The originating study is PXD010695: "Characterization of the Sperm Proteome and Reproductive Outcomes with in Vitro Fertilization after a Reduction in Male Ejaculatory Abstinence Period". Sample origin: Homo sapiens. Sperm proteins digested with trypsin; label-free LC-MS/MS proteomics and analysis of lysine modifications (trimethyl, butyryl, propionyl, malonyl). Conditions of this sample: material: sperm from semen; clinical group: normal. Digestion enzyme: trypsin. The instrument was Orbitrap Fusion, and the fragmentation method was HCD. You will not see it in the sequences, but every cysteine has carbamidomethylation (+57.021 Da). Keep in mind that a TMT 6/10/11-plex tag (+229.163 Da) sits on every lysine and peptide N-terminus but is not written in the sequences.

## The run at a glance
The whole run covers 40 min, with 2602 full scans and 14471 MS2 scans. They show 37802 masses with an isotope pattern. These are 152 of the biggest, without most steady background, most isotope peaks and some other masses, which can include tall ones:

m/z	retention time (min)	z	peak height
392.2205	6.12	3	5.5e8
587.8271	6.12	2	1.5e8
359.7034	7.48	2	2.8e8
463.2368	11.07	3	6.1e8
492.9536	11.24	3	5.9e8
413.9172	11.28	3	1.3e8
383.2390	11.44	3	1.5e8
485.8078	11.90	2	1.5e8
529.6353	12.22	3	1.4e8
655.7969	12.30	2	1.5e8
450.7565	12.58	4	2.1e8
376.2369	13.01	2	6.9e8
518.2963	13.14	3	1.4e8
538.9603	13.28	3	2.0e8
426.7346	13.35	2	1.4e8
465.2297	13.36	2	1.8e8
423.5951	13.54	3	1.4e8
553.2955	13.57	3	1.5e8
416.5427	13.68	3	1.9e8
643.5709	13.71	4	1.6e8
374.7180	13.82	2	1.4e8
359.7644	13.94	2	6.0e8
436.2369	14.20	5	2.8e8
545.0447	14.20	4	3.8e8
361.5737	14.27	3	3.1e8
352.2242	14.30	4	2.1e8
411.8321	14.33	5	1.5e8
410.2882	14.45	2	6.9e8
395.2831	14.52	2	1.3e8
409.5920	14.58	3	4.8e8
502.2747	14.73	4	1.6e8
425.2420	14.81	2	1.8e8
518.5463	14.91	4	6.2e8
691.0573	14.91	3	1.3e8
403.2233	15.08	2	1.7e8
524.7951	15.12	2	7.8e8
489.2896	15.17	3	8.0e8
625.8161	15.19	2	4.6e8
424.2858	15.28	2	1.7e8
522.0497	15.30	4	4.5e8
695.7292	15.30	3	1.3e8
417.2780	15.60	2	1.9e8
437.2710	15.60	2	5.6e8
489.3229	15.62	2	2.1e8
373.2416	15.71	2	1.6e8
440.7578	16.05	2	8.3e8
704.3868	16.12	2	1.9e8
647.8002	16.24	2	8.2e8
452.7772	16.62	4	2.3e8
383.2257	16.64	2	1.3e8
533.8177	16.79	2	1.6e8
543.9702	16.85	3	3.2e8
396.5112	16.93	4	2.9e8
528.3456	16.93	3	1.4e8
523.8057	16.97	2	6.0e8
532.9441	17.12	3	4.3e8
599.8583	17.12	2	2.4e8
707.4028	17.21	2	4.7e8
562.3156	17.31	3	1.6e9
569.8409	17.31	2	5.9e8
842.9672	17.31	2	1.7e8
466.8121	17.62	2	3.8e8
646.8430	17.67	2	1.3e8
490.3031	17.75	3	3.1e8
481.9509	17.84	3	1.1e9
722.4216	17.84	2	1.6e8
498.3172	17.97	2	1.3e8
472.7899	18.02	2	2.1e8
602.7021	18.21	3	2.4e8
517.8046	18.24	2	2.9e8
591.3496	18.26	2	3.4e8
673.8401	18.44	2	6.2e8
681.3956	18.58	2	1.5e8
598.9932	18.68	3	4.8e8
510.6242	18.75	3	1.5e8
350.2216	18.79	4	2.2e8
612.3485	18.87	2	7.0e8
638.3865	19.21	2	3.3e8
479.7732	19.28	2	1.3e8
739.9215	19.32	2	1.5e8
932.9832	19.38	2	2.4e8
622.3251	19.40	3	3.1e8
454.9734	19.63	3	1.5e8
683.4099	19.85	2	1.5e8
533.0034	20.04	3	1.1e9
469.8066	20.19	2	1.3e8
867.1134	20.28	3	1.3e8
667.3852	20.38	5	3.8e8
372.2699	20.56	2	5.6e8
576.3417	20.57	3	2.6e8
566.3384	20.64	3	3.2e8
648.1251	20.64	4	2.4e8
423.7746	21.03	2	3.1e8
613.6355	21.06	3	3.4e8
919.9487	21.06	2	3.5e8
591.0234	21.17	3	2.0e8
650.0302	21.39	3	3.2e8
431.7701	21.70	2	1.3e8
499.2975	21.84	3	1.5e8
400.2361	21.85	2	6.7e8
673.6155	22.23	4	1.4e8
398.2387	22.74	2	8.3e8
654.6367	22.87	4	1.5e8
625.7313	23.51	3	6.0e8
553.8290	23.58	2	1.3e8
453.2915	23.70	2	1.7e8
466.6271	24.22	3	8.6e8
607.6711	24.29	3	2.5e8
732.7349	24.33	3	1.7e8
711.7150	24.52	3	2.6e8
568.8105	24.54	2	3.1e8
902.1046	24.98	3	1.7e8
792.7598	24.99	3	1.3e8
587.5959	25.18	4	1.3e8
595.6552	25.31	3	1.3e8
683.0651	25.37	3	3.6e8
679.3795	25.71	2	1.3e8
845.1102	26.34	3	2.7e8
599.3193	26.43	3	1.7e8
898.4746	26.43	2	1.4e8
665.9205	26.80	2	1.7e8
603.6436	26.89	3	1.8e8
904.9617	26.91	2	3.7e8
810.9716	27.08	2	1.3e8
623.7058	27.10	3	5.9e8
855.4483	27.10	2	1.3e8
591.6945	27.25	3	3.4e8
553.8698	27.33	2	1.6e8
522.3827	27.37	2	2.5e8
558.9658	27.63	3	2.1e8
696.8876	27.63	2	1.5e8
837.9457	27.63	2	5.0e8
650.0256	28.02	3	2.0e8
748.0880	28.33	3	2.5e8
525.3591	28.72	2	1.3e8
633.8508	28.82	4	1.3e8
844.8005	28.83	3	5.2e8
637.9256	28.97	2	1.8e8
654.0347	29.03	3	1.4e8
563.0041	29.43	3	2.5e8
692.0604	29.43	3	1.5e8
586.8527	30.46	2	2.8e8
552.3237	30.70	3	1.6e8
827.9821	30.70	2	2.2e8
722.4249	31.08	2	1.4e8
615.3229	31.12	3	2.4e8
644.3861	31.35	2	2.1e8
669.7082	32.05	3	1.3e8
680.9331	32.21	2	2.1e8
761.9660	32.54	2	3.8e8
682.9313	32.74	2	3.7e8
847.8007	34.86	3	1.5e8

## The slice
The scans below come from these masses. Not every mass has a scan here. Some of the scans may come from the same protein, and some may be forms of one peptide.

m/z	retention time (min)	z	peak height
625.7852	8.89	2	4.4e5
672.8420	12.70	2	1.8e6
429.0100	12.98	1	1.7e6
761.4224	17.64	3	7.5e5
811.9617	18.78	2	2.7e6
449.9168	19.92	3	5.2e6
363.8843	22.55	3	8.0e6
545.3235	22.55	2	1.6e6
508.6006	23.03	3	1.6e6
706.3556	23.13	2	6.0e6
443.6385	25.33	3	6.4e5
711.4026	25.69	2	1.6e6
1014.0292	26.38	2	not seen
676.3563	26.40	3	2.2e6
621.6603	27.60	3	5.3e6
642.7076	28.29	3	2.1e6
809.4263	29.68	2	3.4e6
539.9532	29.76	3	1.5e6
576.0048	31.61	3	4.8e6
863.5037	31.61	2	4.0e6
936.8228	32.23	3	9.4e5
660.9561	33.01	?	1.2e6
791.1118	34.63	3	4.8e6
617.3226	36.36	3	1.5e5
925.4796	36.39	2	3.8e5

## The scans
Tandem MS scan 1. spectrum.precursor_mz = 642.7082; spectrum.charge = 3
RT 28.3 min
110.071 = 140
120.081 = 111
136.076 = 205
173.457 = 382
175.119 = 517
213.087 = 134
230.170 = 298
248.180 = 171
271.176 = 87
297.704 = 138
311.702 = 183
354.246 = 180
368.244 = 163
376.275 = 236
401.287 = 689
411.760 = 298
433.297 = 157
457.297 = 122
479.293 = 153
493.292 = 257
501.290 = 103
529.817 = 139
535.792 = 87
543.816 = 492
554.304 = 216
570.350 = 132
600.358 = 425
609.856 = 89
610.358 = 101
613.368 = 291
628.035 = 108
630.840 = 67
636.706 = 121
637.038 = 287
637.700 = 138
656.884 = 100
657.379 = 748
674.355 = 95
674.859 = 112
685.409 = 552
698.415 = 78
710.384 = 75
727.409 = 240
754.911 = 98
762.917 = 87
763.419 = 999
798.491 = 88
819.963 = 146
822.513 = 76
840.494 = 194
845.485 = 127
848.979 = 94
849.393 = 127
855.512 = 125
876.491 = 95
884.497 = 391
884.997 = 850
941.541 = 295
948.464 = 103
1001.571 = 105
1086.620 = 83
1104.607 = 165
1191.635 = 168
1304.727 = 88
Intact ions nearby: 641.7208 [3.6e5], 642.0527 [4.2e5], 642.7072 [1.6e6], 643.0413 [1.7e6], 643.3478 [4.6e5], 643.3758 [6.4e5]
Assignment: unidentified

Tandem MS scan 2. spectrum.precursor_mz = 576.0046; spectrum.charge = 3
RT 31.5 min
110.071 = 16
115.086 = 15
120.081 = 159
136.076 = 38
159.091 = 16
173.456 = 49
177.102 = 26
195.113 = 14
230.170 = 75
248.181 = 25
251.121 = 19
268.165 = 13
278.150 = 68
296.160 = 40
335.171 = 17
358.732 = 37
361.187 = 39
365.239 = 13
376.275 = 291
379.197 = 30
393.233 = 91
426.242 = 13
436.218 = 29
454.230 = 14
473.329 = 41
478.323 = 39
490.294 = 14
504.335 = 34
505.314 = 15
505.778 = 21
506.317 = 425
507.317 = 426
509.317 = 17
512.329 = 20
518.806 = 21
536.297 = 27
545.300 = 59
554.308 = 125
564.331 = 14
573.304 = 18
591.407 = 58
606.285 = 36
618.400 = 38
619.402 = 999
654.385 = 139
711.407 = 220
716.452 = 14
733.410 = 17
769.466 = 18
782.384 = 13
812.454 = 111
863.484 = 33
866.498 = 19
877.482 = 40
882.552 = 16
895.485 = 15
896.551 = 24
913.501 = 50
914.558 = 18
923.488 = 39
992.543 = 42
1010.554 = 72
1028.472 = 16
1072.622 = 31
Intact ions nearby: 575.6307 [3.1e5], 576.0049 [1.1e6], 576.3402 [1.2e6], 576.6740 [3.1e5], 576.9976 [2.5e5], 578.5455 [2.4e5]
Assignment: YLIPPTTGFMK - 99%
Fragment ions: 120.08 is immonium F, 136.08 is immonium Y, 195.11 is internal PP, 230.17 is whole tag, 278.15 is internal PPT-H2O, 296.16 is internal PPT, 365.24 is a1+, 376.28 is y1+, 393.23 is b1+, 454.23 is internal PPTTG, 478.32 is a2+, 490.29 is y2-NH3+, 505.78 is y7++, 506.32 is b2+, 507.32 is y2+, 545.30 is y8-H2O++, 554.31 is y8++, 591.41 is a3+, 619.40 is b3+, 654.39 is y3+, 711.41 is y4+, 716.45 is b4+, 812.45 is y5+, 895.49 is y6-H2O+, 896.55 is b6-H2O+, 913.50 is y6+, 914.56 is b6+, 992.54 is y7-H2O+, 1010.55 is y7+, 1072.62 is b8+

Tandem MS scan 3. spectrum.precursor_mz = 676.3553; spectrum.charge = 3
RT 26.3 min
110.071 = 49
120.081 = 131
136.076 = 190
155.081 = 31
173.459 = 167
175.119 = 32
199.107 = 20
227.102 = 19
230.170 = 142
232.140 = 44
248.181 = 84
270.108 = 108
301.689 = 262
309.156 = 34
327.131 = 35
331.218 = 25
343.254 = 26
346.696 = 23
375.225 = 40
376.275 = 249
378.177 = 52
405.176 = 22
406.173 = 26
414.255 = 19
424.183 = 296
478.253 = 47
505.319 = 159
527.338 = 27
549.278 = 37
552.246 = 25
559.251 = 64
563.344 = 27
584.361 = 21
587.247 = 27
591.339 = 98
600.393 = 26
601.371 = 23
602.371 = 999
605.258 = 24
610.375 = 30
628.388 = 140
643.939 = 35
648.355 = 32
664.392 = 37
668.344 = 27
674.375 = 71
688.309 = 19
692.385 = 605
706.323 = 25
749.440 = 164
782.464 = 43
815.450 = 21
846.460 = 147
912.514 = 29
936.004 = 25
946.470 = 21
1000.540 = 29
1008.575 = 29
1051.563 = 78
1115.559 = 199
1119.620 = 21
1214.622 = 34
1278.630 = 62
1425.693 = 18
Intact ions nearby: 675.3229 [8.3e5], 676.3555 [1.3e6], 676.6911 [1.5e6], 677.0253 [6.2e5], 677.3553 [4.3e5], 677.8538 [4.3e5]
Assignment: TM(ox)LTPGPGDYFPEK - 99%
Fragment ions: 120.08 is immonium F, 136.08 is immonium Y, 155.08 is internal PG, 199.11 is internal TP, 227.10 is internal PE, 230.17 is whole tag, 270.11 is internal PGD, 301.69 is y3++, 309.16 is internal PGPG, 327.13 is internal GPGD, 331.22 is b1+, 375.23 is y4++, 376.28 is y1+, 414.26 is b2-CH4SO+, 424.18 is internal PGPGD, 478.25 is b2+, 505.32 is y2+, 527.34 is b3-CH4SO+, 563.34 is a3+, 584.36 is y3-H2O+, 587.25 is internal PGPGDY, 591.34 is b3+, 602.37 is y3+, 628.39 is b4-CH4SO+, 664.39 is a4+, 668.34 is y10++, 674.38 is b4-H2O+, 692.39 is b4+, 749.44 is y4+, 782.46 is b6-CH4SO+, 846.46 is b6+, 1000.54 is b8+, 1051.56 is b9-CH4SO+, 1115.56 is b9+, 1214.62 is b10-CH4SO+, 1278.63 is b10+, 1425.69 is b11+

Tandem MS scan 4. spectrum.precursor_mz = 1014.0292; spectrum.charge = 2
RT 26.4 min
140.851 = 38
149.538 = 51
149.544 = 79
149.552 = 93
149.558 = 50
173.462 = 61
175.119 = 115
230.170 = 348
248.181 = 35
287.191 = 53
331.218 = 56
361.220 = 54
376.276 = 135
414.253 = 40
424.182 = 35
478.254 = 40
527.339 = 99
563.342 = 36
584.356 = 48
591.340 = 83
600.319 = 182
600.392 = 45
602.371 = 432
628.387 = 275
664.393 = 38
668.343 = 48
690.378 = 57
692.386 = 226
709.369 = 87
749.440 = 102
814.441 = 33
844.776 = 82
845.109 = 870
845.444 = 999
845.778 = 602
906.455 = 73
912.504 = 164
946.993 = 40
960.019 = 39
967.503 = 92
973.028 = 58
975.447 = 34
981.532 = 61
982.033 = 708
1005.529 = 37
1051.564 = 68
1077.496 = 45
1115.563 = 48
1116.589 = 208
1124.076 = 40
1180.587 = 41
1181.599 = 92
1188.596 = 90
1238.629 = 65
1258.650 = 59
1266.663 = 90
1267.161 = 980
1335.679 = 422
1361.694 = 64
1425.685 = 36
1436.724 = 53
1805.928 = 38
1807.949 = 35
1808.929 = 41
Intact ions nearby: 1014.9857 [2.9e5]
The same neutral mass as scan 3, at another charge and at about the same time. Recurring here: scan 3's b3+, b4+, b9+, b11+, y1+, y3+, y4+ and y10++.
Assignment: TM(ox)LTPGPGDYFPEK - 99%
Fragment ions: 230.17 is whole tag, 331.22 is b1+, 376.28 is y1+, 414.25 is b2-CH4SO+, 424.18 is internal PGPGD, 478.25 is b2+, 527.34 is b3-CH4SO+, 563.34 is a3+, 584.36 is y3-H2O+, 591.34 is b3+, 602.37 is y3+, 628.39 is b4-CH4SO+, 664.39 is a4+, 668.34 is y10++, 692.39 is b4+, 749.44 is y4+, 912.50 is y5+, 982.03 is prec-CH4SO++, 1005.53 is prec-NH3++, 1051.56 is b9-CH4SO+, 1115.56 is b9+, 1181.60 is y8+, 1238.63 is y9+, 1335.68 is y10+, 1361.69 is b11-CH4SO+, 1425.69 is b11+, 1436.72 is y11+

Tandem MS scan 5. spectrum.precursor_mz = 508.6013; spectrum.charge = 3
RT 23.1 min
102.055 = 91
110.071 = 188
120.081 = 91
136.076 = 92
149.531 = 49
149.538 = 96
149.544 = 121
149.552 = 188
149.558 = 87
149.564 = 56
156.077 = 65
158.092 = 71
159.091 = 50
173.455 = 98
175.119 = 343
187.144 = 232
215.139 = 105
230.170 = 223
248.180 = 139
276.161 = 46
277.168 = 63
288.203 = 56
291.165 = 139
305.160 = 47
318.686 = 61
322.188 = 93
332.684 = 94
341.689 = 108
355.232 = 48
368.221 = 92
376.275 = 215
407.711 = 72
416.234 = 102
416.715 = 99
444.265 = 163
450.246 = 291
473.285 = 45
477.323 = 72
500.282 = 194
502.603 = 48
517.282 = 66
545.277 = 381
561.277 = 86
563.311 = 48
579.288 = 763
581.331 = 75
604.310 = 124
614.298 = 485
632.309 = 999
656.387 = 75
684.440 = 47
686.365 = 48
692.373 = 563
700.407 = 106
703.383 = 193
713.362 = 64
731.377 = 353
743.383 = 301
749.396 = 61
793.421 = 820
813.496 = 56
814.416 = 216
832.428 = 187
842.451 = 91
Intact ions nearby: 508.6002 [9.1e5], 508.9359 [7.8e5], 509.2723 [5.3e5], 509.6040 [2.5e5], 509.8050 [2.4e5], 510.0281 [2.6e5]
Assignment: GEESVTLEQFR - 99%
Fragment ions: 102.06 is immonium E, 120.08 is immonium F, 158.09 is y1-NH3+, 175.12 is y1+, 187.14 is internal TL-CO, 215.14 is internal TL, 230.17 is whole tag, 305.16 is y2-NH3+, 322.19 is y2+, 416.23 is b2+, 450.25 is y3+, 502.60 is prec-H2O+++, 517.28 is a3+, 545.28 is b3+, 561.28 is y4-H2O+, 579.29 is y4+, 604.31 is a4+, 614.30 is b4-H2O+, 632.31 is b4+, 692.37 is y5+, 703.38 is a5+, 713.36 is b5-H2O+, 731.38 is b5+, 793.42 is y6+, 814.42 is b6-H2O+, 832.43 is b6+

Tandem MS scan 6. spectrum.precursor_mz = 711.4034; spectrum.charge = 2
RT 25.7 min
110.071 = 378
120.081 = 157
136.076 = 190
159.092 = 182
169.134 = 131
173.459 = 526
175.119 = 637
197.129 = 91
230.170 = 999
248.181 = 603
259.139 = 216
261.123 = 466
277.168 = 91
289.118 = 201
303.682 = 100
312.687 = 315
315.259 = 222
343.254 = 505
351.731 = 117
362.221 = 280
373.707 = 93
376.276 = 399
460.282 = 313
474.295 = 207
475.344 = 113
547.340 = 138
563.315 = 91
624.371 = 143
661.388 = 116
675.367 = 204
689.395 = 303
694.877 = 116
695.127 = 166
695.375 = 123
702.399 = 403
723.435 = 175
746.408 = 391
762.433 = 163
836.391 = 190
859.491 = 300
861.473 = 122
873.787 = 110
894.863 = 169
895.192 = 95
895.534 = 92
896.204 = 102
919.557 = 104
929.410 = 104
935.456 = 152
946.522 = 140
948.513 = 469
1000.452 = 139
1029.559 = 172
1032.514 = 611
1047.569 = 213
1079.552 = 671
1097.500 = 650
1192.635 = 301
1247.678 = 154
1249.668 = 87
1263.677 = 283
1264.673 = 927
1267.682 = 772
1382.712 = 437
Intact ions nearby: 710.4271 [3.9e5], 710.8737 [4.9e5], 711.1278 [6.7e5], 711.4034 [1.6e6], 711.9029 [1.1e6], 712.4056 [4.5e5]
Assignment: LMSNALSTVTR - 99%
Fragment ions: 175.12 is y1+, 230.17 is whole tag, 259.14 is y2-NH3+, 315.26 is a1+, 343.25 is b1+, 474.30 is b2+, 563.32 is y5+, 675.37 is b4+, 702.40 is prec-H2O++, 746.41 is b5+, 859.49 is b6+, 861.47 is y8+, 946.52 is b7+, 948.51 is y9+, 1029.56 is b8-H2O+, 1047.57 is b8+, 1079.55 is y10+, 1247.68 is b10+

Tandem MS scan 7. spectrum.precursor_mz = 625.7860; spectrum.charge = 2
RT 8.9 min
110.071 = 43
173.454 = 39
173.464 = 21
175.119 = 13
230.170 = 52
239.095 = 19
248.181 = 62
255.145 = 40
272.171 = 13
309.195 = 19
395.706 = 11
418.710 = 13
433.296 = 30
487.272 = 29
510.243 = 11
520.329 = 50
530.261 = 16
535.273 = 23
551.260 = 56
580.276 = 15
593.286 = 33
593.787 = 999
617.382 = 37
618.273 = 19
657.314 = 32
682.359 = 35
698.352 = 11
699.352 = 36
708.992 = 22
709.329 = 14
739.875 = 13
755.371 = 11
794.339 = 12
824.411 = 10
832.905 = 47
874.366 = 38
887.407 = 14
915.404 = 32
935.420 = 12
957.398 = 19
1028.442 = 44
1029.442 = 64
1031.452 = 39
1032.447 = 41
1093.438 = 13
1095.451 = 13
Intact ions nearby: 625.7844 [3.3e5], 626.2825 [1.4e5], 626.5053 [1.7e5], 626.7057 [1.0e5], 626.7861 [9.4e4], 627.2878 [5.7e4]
Assignment: M(ox)GCPAGCPR - 90%
Fragment ions: 175.12 is y1+, 230.17 is whole tag, 255.15 is y2-NH3+, 272.17 is y2+, 530.26 is b3-CH4SO+, 593.79 is prec-CH4SO++, 657.31 is y6+, 698.35 is b5-CH4SO+, 755.37 is b6-CH4SO+, 874.37 is y8+, 915.40 is b7-CH4SO+

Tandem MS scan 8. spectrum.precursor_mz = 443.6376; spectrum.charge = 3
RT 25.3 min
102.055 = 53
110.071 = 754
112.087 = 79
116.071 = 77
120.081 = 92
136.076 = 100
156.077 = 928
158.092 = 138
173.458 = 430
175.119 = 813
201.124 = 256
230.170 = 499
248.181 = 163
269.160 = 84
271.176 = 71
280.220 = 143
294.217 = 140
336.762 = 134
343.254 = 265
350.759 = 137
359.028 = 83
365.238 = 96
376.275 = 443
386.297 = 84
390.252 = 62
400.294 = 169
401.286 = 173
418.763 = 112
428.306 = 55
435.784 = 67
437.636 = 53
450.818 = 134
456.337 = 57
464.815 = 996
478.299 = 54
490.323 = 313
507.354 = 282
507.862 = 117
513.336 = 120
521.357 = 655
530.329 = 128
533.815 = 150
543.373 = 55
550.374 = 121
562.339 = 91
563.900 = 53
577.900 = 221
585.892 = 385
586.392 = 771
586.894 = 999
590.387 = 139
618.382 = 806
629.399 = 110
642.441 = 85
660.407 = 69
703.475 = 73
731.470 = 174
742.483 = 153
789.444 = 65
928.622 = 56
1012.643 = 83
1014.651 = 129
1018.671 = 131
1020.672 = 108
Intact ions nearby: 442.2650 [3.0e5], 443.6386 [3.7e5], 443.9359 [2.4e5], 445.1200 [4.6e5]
Assignment: KLVELLR - 65%; alternatively KLVEILR - 35%
These differ only by I and L, which have the same mass.
Fragment ions under the best match: 102.06 is immonium E, 112.09 is immonium R-NH3, 158.09 is y1-NH3+, 175.12 is y1+, 230.17 is whole tag, 271.18 is y2-NH3+, 294.22 is b1++, 350.76 is b2++, 400.29 is b3++, 401.29 is y3+, 437.64 is prec-H2O+++, 464.82 is b4++, 521.36 is b5++, 530.33 is y4+, 577.90 is b6++, 629.40 is y5+, 742.48 is y6+, 928.62 is b4+

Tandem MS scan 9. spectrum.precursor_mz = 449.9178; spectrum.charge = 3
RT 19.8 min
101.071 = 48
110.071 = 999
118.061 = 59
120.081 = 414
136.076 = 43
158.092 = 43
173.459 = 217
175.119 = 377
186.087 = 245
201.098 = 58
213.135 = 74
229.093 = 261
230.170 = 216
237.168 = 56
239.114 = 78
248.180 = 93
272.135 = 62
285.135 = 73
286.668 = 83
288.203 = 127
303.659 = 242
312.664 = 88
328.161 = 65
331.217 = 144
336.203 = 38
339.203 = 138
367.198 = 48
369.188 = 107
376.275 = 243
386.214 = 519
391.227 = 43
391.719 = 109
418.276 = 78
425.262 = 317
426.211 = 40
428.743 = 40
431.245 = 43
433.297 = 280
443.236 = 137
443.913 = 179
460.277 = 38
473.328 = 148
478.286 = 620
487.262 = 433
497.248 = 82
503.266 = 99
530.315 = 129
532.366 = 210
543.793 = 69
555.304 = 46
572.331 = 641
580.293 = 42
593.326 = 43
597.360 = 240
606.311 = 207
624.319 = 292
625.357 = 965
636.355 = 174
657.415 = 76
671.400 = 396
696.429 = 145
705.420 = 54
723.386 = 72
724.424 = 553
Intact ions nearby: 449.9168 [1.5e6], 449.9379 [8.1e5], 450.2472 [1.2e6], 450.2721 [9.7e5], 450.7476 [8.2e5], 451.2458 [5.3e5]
Assignment: TFFVHTPNR - 99%
Fragment ions: 110.07 is immonium H, 120.08 is immonium F, 158.09 is y1-NH3+, 175.12 is y1+, 230.17 is whole tag, 239.11 is internal HT, 272.14 is y2-NH3+, 303.66 is y5-H2O++, 312.66 is y5++, 331.22 is b1+, 369.19 is y3-NH3+, 386.21 is y3+, 431.25 is b5++, 443.91 is prec-H2O+++, 460.28 is b2-H2O+, 478.29 is b2+, 487.26 is y4+, 597.36 is a3+, 606.31 is y5-H2O+, 624.32 is y5+, 625.36 is b3+, 696.43 is a4+, 723.39 is y6+, 724.42 is b4+

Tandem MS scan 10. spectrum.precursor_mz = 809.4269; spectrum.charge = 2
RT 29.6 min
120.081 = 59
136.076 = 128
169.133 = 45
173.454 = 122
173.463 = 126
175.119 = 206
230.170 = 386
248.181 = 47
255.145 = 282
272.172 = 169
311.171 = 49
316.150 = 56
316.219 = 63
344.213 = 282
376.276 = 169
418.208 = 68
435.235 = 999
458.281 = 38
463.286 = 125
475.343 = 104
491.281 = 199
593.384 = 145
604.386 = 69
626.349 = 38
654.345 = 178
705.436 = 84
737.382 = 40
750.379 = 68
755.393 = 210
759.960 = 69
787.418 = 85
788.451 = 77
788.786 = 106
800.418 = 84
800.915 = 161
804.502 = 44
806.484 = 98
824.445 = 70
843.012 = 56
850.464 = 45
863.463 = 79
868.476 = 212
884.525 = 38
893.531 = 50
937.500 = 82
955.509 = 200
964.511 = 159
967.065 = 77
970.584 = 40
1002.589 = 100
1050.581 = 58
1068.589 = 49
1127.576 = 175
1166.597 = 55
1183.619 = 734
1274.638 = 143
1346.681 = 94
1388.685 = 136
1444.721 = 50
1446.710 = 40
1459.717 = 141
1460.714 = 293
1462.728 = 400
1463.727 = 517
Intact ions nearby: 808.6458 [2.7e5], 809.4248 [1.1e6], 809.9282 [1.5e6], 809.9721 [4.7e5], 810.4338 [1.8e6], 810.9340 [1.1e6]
Assignment: NFYTLSIDYPR - 99%
Fragment ions: 120.08 is immonium F, 136.08 is immonium Y, 175.12 is y1+, 230.17 is whole tag, 255.15 is y2-NH3+, 272.17 is y2+, 316.15 is internal SID, 316.22 is a1+, 344.21 is b1+, 418.21 is y3-NH3+, 435.24 is y3+, 463.29 is a2+, 491.28 is b2+, 626.35 is a3+, 654.35 is b3+, 737.38 is b4-H2O+, 750.38 is y6+, 755.39 is b4+, 800.42 is prec-H2O++, 800.92 is prec-NH3++, 850.46 is b5-H2O+, 863.46 is y7+, 868.48 is b5+, 937.50 is b6-H2O+, 955.51 is b6+, 964.51 is y8+, 1050.58 is b7-H2O+, 1068.59 is b7+, 1127.58 is y9+, 1166.60 is b8-NH3+, 1183.62 is b8+, 1274.64 is y10+, 1346.68 is b9+

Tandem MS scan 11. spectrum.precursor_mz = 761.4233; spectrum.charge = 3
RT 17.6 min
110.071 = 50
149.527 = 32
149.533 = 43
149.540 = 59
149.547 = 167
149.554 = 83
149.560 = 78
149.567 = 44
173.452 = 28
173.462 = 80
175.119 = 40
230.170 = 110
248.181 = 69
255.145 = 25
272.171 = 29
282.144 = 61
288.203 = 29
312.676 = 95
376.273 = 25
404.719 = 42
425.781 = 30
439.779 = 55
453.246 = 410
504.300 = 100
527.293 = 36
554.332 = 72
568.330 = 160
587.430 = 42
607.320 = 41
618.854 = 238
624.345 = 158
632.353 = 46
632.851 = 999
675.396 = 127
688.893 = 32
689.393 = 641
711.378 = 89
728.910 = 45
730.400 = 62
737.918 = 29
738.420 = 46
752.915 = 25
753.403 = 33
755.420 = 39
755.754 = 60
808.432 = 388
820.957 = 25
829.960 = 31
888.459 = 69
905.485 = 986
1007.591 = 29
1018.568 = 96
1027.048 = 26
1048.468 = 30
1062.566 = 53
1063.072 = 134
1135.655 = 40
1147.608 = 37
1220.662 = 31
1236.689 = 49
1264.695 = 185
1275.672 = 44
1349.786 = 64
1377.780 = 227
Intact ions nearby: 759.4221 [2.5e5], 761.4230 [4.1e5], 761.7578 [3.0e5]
Assignment: KYQEQELPPSPPSAPR - 99%
Fragment ions: 175.12 is y1+, 230.17 is whole tag, 255.15 is y2-NH3+, 272.17 is y2+, 282.14 is internal PPS, 312.68 is y6++, 404.72 is y8++, 439.78 is b3++, 453.25 is y9++, 504.30 is b4++, 527.29 is y5+, 568.33 is b5++, 587.43 is b1+, 607.32 is y6-NH3+, 624.35 is y6+, 632.85 is b6++, 689.39 is b7++, 711.38 is y7+, 728.91 is b8-H2O++, 737.92 is b8++, 738.42 is b8++ M+1, 755.42 is prec-H2O+++, 755.75 is prec-NH3+++, 808.43 is y8+, 820.96 is b10-H2O++, 829.96 is b10++, 888.46 is y9-NH3+, 905.49 is y9+, 1007.59 is b4+, 1018.57 is y10+, 1135.66 is b5+, 1147.61 is y11+, 1264.70 is b6+, 1275.67 is y12+, 1349.79 is a7+, 1377.78 is b7+

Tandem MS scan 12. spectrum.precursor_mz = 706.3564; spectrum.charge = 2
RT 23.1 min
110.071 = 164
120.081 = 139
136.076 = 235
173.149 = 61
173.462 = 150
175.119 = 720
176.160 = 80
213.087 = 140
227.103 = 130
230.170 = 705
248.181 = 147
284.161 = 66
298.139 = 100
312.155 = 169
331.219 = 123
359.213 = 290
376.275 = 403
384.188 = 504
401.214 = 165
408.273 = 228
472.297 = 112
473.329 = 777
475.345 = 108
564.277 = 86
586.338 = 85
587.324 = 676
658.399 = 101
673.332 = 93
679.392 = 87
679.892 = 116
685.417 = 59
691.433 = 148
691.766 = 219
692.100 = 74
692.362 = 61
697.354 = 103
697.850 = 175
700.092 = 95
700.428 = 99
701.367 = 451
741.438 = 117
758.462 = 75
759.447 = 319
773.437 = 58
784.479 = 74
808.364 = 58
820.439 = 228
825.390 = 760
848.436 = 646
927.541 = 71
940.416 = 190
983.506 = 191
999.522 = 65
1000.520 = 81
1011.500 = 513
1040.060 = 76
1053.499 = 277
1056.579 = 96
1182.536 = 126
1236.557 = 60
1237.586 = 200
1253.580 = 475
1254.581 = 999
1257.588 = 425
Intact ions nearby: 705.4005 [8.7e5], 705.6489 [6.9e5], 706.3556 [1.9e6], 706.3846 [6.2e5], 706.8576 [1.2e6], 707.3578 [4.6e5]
Assignment: EIDNFYPER - 99%
Fragment ions: 120.08 is immonium F, 136.08 is immonium Y, 175.12 is y1+, 227.10 is internal PE, 230.17 is whole tag, 331.22 is a1+, 359.21 is b1+, 384.19 is y3-NH3+, 401.21 is y3+, 472.30 is b2+, 564.28 is y4+, 587.32 is b3+, 697.35 is prec-H2O++, 697.85 is prec-NH3++, 701.37 is b4+, 808.36 is y6-NH3+, 820.44 is a5+, 825.39 is y6+, 848.44 is b5+, 940.42 is y7+, 983.51 is a6+, 1011.50 is b6+, 1053.50 is y8+, 1237.59 is b8+

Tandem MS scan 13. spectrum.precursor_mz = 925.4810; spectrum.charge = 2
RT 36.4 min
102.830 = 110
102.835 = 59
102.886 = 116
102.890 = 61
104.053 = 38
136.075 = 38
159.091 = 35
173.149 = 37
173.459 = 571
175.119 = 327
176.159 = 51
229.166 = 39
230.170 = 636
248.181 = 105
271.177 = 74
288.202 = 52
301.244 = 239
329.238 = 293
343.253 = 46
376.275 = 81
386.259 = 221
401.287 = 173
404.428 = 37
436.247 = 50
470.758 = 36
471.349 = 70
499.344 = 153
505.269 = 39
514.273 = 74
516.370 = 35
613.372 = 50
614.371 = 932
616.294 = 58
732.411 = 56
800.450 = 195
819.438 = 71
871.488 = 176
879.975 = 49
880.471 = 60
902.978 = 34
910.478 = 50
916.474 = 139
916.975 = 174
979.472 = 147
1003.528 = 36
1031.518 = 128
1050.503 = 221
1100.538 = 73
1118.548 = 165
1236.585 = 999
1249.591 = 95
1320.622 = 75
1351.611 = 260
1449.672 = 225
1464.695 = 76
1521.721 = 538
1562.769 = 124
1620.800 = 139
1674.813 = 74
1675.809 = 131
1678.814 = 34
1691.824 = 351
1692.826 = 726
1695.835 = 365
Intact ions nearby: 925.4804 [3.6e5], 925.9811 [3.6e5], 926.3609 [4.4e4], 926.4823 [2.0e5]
Assignment: VGLDWACSMAEILR - 99%
Fragment ions: 104.05 is immonium M, 159.09 is immonium W, 175.12 is y1+, 230.17 is whole tag, 271.18 is y2-NH3+, 288.20 is y2+, 301.24 is a1+, 329.24 is b1+, 386.26 is b2+, 401.29 is y3+, 471.35 is a3+, 499.34 is b3+, 614.37 is b4+, 732.41 is y6+, 800.45 is b5+, 819.44 is y7+, 871.49 is b6+, 916.47 is prec-H2O++, 916.98 is prec-H2O++ M+1, 979.47 is y8+, 1003.53 is a7+, 1031.52 is b7+, 1050.50 is y9+, 1100.54 is b8-H2O+, 1118.55 is b8+, 1236.59 is y10+, 1249.59 is b9+, 1320.62 is b10+, 1351.61 is y11+, 1449.67 is b11+, 1464.70 is y12+, 1521.72 is y13+

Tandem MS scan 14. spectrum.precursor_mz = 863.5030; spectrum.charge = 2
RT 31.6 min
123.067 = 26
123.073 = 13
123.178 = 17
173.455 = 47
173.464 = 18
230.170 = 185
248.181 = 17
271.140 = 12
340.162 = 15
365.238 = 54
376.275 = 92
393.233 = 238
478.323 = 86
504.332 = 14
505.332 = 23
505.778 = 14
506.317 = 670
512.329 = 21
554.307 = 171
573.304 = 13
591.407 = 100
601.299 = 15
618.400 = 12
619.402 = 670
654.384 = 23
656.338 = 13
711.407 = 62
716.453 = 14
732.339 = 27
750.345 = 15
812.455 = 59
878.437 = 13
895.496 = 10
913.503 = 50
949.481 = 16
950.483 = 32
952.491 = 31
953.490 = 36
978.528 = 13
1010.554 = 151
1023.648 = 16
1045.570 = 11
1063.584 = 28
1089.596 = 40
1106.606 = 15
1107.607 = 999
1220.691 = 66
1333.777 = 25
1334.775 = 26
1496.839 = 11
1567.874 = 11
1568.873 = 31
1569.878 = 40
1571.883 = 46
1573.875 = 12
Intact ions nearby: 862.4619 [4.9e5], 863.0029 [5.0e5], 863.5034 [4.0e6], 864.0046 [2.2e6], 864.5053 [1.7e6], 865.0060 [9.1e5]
The same neutral mass as scan 2, in a different charge state and at about the same time. Recurring here: that scan's y1+, y3+, y4+, y5+, y6+, y7+, y7++ and y8++.
Assignment: YLIPPTTGFMK - 99%
Fragment ions: 230.17 is whole tag, 365.24 is a1+, 376.28 is y1+, 393.23 is b1+, 478.32 is a2+, 505.78 is y7++, 506.32 is b2+, 554.31 is y8++, 591.41 is a3+, 601.30 is internal PPTTGF, 619.40 is b3+, 654.38 is y3+, 711.41 is y4+, 716.45 is b4+, 812.46 is y5+, 895.50 is y6-H2O+, 913.50 is y6+, 1010.55 is y7+, 1089.60 is y8-H2O+, 1107.61 is y8+, 1220.69 is y9+, 1333.78 is y10+, 1334.78 is y10+ M+1

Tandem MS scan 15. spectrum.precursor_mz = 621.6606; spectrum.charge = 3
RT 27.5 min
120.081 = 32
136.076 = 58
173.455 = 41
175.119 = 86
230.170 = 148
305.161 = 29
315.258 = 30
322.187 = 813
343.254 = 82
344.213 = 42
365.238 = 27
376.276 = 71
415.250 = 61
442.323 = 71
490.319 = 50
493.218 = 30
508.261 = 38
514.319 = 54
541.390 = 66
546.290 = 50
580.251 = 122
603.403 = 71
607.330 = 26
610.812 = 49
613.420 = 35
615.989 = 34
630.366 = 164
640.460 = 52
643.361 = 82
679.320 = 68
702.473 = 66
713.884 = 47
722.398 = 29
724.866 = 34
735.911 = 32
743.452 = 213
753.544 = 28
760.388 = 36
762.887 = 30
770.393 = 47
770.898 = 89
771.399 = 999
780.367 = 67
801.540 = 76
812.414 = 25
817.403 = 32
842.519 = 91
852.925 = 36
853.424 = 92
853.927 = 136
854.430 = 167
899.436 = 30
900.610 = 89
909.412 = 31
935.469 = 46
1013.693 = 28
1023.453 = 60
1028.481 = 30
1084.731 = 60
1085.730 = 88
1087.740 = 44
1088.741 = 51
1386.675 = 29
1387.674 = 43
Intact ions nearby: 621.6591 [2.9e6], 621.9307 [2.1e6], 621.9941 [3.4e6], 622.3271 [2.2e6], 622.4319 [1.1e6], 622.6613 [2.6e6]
Assignment: EQREREQALGDFR - 99%
Fragment ions: 120.08 is immonium F, 175.12 is y1+, 230.17 is whole tag, 305.16 is y2-NH3+, 322.19 is y2+, 546.29 is y9++, 607.33 is y5+, 610.81 is y10++, 615.99 is prec-NH3+++, 643.36 is b3+, 713.88 is b10++, 762.89 is b11-NH3++, 771.40 is b11++, 935.47 is y8+
Likely interfering peptide: IASELVNETVSACSR/3 at m/z 622.33, with 493.22 is y4+, 580.25 is y5+, 630.37 is b4+, 679.32 is y6+, 743.45 is b5+, 780.37 is y7+, 842.52 is b6+, 909.41 is y8+, 1023.45 is y9+

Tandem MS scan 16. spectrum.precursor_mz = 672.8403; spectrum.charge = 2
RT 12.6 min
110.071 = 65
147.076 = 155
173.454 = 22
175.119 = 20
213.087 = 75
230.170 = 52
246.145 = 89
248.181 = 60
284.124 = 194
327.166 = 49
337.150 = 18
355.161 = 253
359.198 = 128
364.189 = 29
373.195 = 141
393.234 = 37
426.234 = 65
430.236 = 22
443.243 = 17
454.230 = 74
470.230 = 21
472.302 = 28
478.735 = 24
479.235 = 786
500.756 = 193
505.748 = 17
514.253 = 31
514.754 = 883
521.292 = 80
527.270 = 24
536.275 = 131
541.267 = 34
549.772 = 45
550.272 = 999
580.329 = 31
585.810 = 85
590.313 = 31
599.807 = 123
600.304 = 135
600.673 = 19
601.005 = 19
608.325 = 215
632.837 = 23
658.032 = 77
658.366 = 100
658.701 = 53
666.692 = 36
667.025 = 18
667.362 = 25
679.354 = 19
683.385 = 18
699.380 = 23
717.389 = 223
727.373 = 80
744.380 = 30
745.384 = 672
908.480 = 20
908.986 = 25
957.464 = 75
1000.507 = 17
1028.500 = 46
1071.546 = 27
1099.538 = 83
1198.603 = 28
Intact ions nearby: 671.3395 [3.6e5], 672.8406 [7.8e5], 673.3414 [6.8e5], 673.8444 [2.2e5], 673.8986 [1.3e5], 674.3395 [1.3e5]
Assignment: YQSHPDAAVQ - 99%
Fragment ions: 110.07 is immonium H, 147.08 is y1+, 213.09 is internal PD, 230.17 is whole tag, 246.15 is y2+, 284.12 is internal PDA, 355.16 is internal PDAA, 393.23 is b1+, 454.23 is internal PDAAV, 470.23 is b6-H2O++, 479.24 is b6++, 505.75 is b7-H2O++, 514.75 is b7++, 521.29 is b2+, 541.27 is b8-H2O++, 550.27 is b8++, 580.33 is a3+, 590.31 is b3-H2O+, 599.81 is b9++, 600.30 is y6+, 608.33 is b3+, 717.39 is a4+, 727.37 is b4-H2O+, 745.38 is b4+, 957.46 is b6+, 1000.51 is a7+, 1028.50 is b7+, 1071.55 is a8+, 1099.54 is b8+, 1198.60 is b9+

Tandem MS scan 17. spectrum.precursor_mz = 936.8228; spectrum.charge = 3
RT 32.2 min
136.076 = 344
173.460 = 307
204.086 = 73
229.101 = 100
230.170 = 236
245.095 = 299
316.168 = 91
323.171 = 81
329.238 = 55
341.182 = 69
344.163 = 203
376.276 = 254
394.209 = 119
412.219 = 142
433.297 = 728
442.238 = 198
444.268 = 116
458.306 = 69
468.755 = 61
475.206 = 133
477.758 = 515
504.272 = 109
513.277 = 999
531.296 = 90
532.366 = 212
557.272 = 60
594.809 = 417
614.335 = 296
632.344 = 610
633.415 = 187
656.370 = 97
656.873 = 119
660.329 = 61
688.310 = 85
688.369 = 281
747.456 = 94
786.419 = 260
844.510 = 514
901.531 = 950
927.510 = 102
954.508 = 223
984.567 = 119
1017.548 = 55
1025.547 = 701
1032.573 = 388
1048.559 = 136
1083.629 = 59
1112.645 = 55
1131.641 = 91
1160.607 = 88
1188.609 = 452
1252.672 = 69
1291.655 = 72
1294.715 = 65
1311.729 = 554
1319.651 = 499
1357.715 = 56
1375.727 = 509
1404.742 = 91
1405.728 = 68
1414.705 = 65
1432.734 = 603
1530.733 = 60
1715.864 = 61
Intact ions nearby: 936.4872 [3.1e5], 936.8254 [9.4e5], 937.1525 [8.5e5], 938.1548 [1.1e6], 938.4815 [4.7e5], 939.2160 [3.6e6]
Assignment: VDSTPGPAAYMLPM(ox)VMGPNTVGK isolated at M+1 - 90%; alternatively VDSTPGPAAYMLPMVM(ox)GPNTVGK isolated at M+1 - 5%
The fragments leave the site open.
Fragment ions under the best match: 136.08 is immonium Y, 230.17 is whole tag, 245.10 is internal PM(ox), 323.17 is internal PGPA, 329.24 is b1+, 344.16 is internal PM(ox)V, 376.28 is y1+, 394.21 is internal PGPAA, 412.22 is internal PNTV, 433.30 is y2+, 444.27 is b2+, 475.21 is internal PM(ox)VM, 531.30 is b3+, 532.37 is y3+, 557.27 is internal PGPAAY, 614.34 is b4-H2O+, 632.34 is b4+, 633.42 is y4+, 656.37 is y11-CH4SO++, 656.87 is y11-CH4SO++ M+1, 688.37 is y11++, 747.46 is y5+, 786.42 is b6+, 844.51 is y6+, 901.53 is y7+, 954.51 is b8+, 1025.55 is b9+, 1032.57 is y8+, 1131.64 is y9+, 1160.61 is a10+, 1188.61 is b10+, 1291.66 is a11+, 1311.73 is y11-CH4SO+, 1319.65 is b11+, 1357.72 is y11-H2O+, 1375.73 is y11+, 1404.74 is a12+, 1432.73 is b12+

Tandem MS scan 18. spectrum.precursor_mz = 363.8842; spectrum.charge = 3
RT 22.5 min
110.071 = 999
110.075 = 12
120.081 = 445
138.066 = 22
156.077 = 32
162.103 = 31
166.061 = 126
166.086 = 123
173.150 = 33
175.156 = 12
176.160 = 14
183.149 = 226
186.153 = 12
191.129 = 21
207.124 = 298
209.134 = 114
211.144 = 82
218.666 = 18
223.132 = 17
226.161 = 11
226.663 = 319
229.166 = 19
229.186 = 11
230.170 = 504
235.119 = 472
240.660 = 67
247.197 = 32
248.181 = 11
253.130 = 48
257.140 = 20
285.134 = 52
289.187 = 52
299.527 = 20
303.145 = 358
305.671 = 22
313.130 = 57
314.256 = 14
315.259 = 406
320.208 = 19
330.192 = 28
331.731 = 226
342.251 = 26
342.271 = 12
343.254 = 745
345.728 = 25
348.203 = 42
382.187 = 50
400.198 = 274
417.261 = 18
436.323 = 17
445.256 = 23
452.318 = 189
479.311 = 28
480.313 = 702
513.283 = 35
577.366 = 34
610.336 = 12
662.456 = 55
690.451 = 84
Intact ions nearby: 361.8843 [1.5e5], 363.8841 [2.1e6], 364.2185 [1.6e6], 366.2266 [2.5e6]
Assignment: LHPLPHF - 99%
Fragment ions: 110.07 is immonium H, 120.08 is immonium F, 166.09 is y1+, 183.15 is internal PL-CO, 207.12 is internal HP-CO, 211.14 is internal PL, 230.17 is whole tag, 235.12 is internal HP, 240.66 is b2++, 285.13 is y2-H2O+, 289.19 is b3++, 303.15 is y2+, 305.67 is y5++, 315.26 is a1+, 343.25 is b1+, 345.73 is b4++, 348.20 is internal HPL, 382.19 is y3-H2O+, 400.20 is y3+, 445.26 is internal HPLP, 452.32 is a2+, 480.31 is b2+, 513.28 is y4+, 577.37 is b3+, 610.34 is y5+, 662.46 is a4+, 690.45 is b4+

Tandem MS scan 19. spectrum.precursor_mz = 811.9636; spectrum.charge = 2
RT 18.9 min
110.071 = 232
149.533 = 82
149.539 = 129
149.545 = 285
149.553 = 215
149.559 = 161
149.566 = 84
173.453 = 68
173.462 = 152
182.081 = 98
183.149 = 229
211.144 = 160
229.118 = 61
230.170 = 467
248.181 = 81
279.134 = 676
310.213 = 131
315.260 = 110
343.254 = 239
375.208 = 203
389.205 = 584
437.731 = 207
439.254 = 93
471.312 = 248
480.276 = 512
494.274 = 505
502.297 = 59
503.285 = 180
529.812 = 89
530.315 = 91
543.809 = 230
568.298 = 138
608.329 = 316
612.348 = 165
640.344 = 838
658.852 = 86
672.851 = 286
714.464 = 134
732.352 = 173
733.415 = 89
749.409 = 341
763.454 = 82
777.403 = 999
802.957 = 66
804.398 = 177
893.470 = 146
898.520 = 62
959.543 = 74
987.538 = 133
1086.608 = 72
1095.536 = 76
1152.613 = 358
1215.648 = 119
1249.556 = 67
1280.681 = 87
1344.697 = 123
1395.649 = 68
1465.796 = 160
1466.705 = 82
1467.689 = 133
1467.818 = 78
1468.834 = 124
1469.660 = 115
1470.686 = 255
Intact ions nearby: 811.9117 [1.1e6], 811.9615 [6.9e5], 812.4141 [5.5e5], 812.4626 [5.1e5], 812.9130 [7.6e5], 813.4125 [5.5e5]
Assignment: LQPSSTTTMAK - 60%
Fragment ions: 230.17 is whole tag, 315.26 is a1+, 343.25 is b1+, 471.31 is b2+, 568.30 is y9-NH3++, 802.96 is prec-H2O++, 1152.61 is y9+, 1280.68 is y10+

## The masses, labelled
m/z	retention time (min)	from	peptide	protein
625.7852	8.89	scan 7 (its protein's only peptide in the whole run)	M(ox)GCPAGCPR	SYK (rests on one peptide)
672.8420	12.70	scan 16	YQSHPDAAVQ	PDPK1
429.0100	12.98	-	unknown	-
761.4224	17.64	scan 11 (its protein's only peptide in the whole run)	KYQEQELPPSPPSAPR	RRAS (rests on one peptide)
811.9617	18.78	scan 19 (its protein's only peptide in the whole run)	LQPSSTTTMAK (uncertain)	AOC1, if the peptide is right (rests on one peptide)
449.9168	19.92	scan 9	TFFVHTPNR	PDPK1
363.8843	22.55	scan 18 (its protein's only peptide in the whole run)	LHPLPHF	CFAP107 (rests on one peptide)
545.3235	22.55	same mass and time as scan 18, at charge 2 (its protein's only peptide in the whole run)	LHPLPHF	CFAP107 (rests on one peptide)
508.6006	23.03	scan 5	GEESVTLEQFR	ZZEF1
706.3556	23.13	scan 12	EIDNFYPER	SSH3
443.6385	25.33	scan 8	KLVELLR (I or L uncertain)	LONP1 (or a close relative)
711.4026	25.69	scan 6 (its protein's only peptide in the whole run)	LMSNALSTVTR	MTCH1 (rests on one peptide)
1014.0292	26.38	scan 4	TM(ox)LTPGPGDYFPEK	CIMAP1A
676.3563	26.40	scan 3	TM(ox)LTPGPGDYFPEK	CIMAP1A
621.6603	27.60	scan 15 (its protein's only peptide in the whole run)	EQREREQALGDFR	DDX4 (rests on one peptide)
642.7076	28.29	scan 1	unknown	-
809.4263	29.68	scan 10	NFYTLSIDYPR	RNASE13
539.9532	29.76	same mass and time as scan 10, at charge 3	NFYTLSIDYPR	RNASE13
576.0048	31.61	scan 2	YLIPPTTGFMK	CIMAP1A
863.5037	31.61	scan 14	YLIPPTTGFMK	CIMAP1A
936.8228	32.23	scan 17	VDSTPGPAAYMLPM(ox)VMGPNTVGK isolated at M+1 (site uncertain)	CIMAP1A
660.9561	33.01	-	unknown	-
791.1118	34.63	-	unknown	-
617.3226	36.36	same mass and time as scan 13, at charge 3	VGLDWACSMAEILR	ZZEF1
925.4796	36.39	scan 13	VGLDWACSMAEILR	ZZEF1

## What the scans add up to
- Scans 2, 3, 4, 14 and 17: 3 peptides of Ciliary microtubule associated protein 1A (CIMAP1A, Q96PU9). These scans cover residues 30-40, 97-110 and 133-155 of its 254 residues.
- Scans 5 and 13: 2 peptides of Zinc finger ZZ-type and EF-hand domain-containing protein 1 (ZZEF1, O43149). These scans cover residues 91-101 and 2197-2210 of its 2961 residues.
- Scans 9 and 16: 2 peptides of 3-phosphoinositide-dependent protein kinase 1 (PDPK1, O15530). These scans cover residues 513-521 and 547-556 of its 556 residues.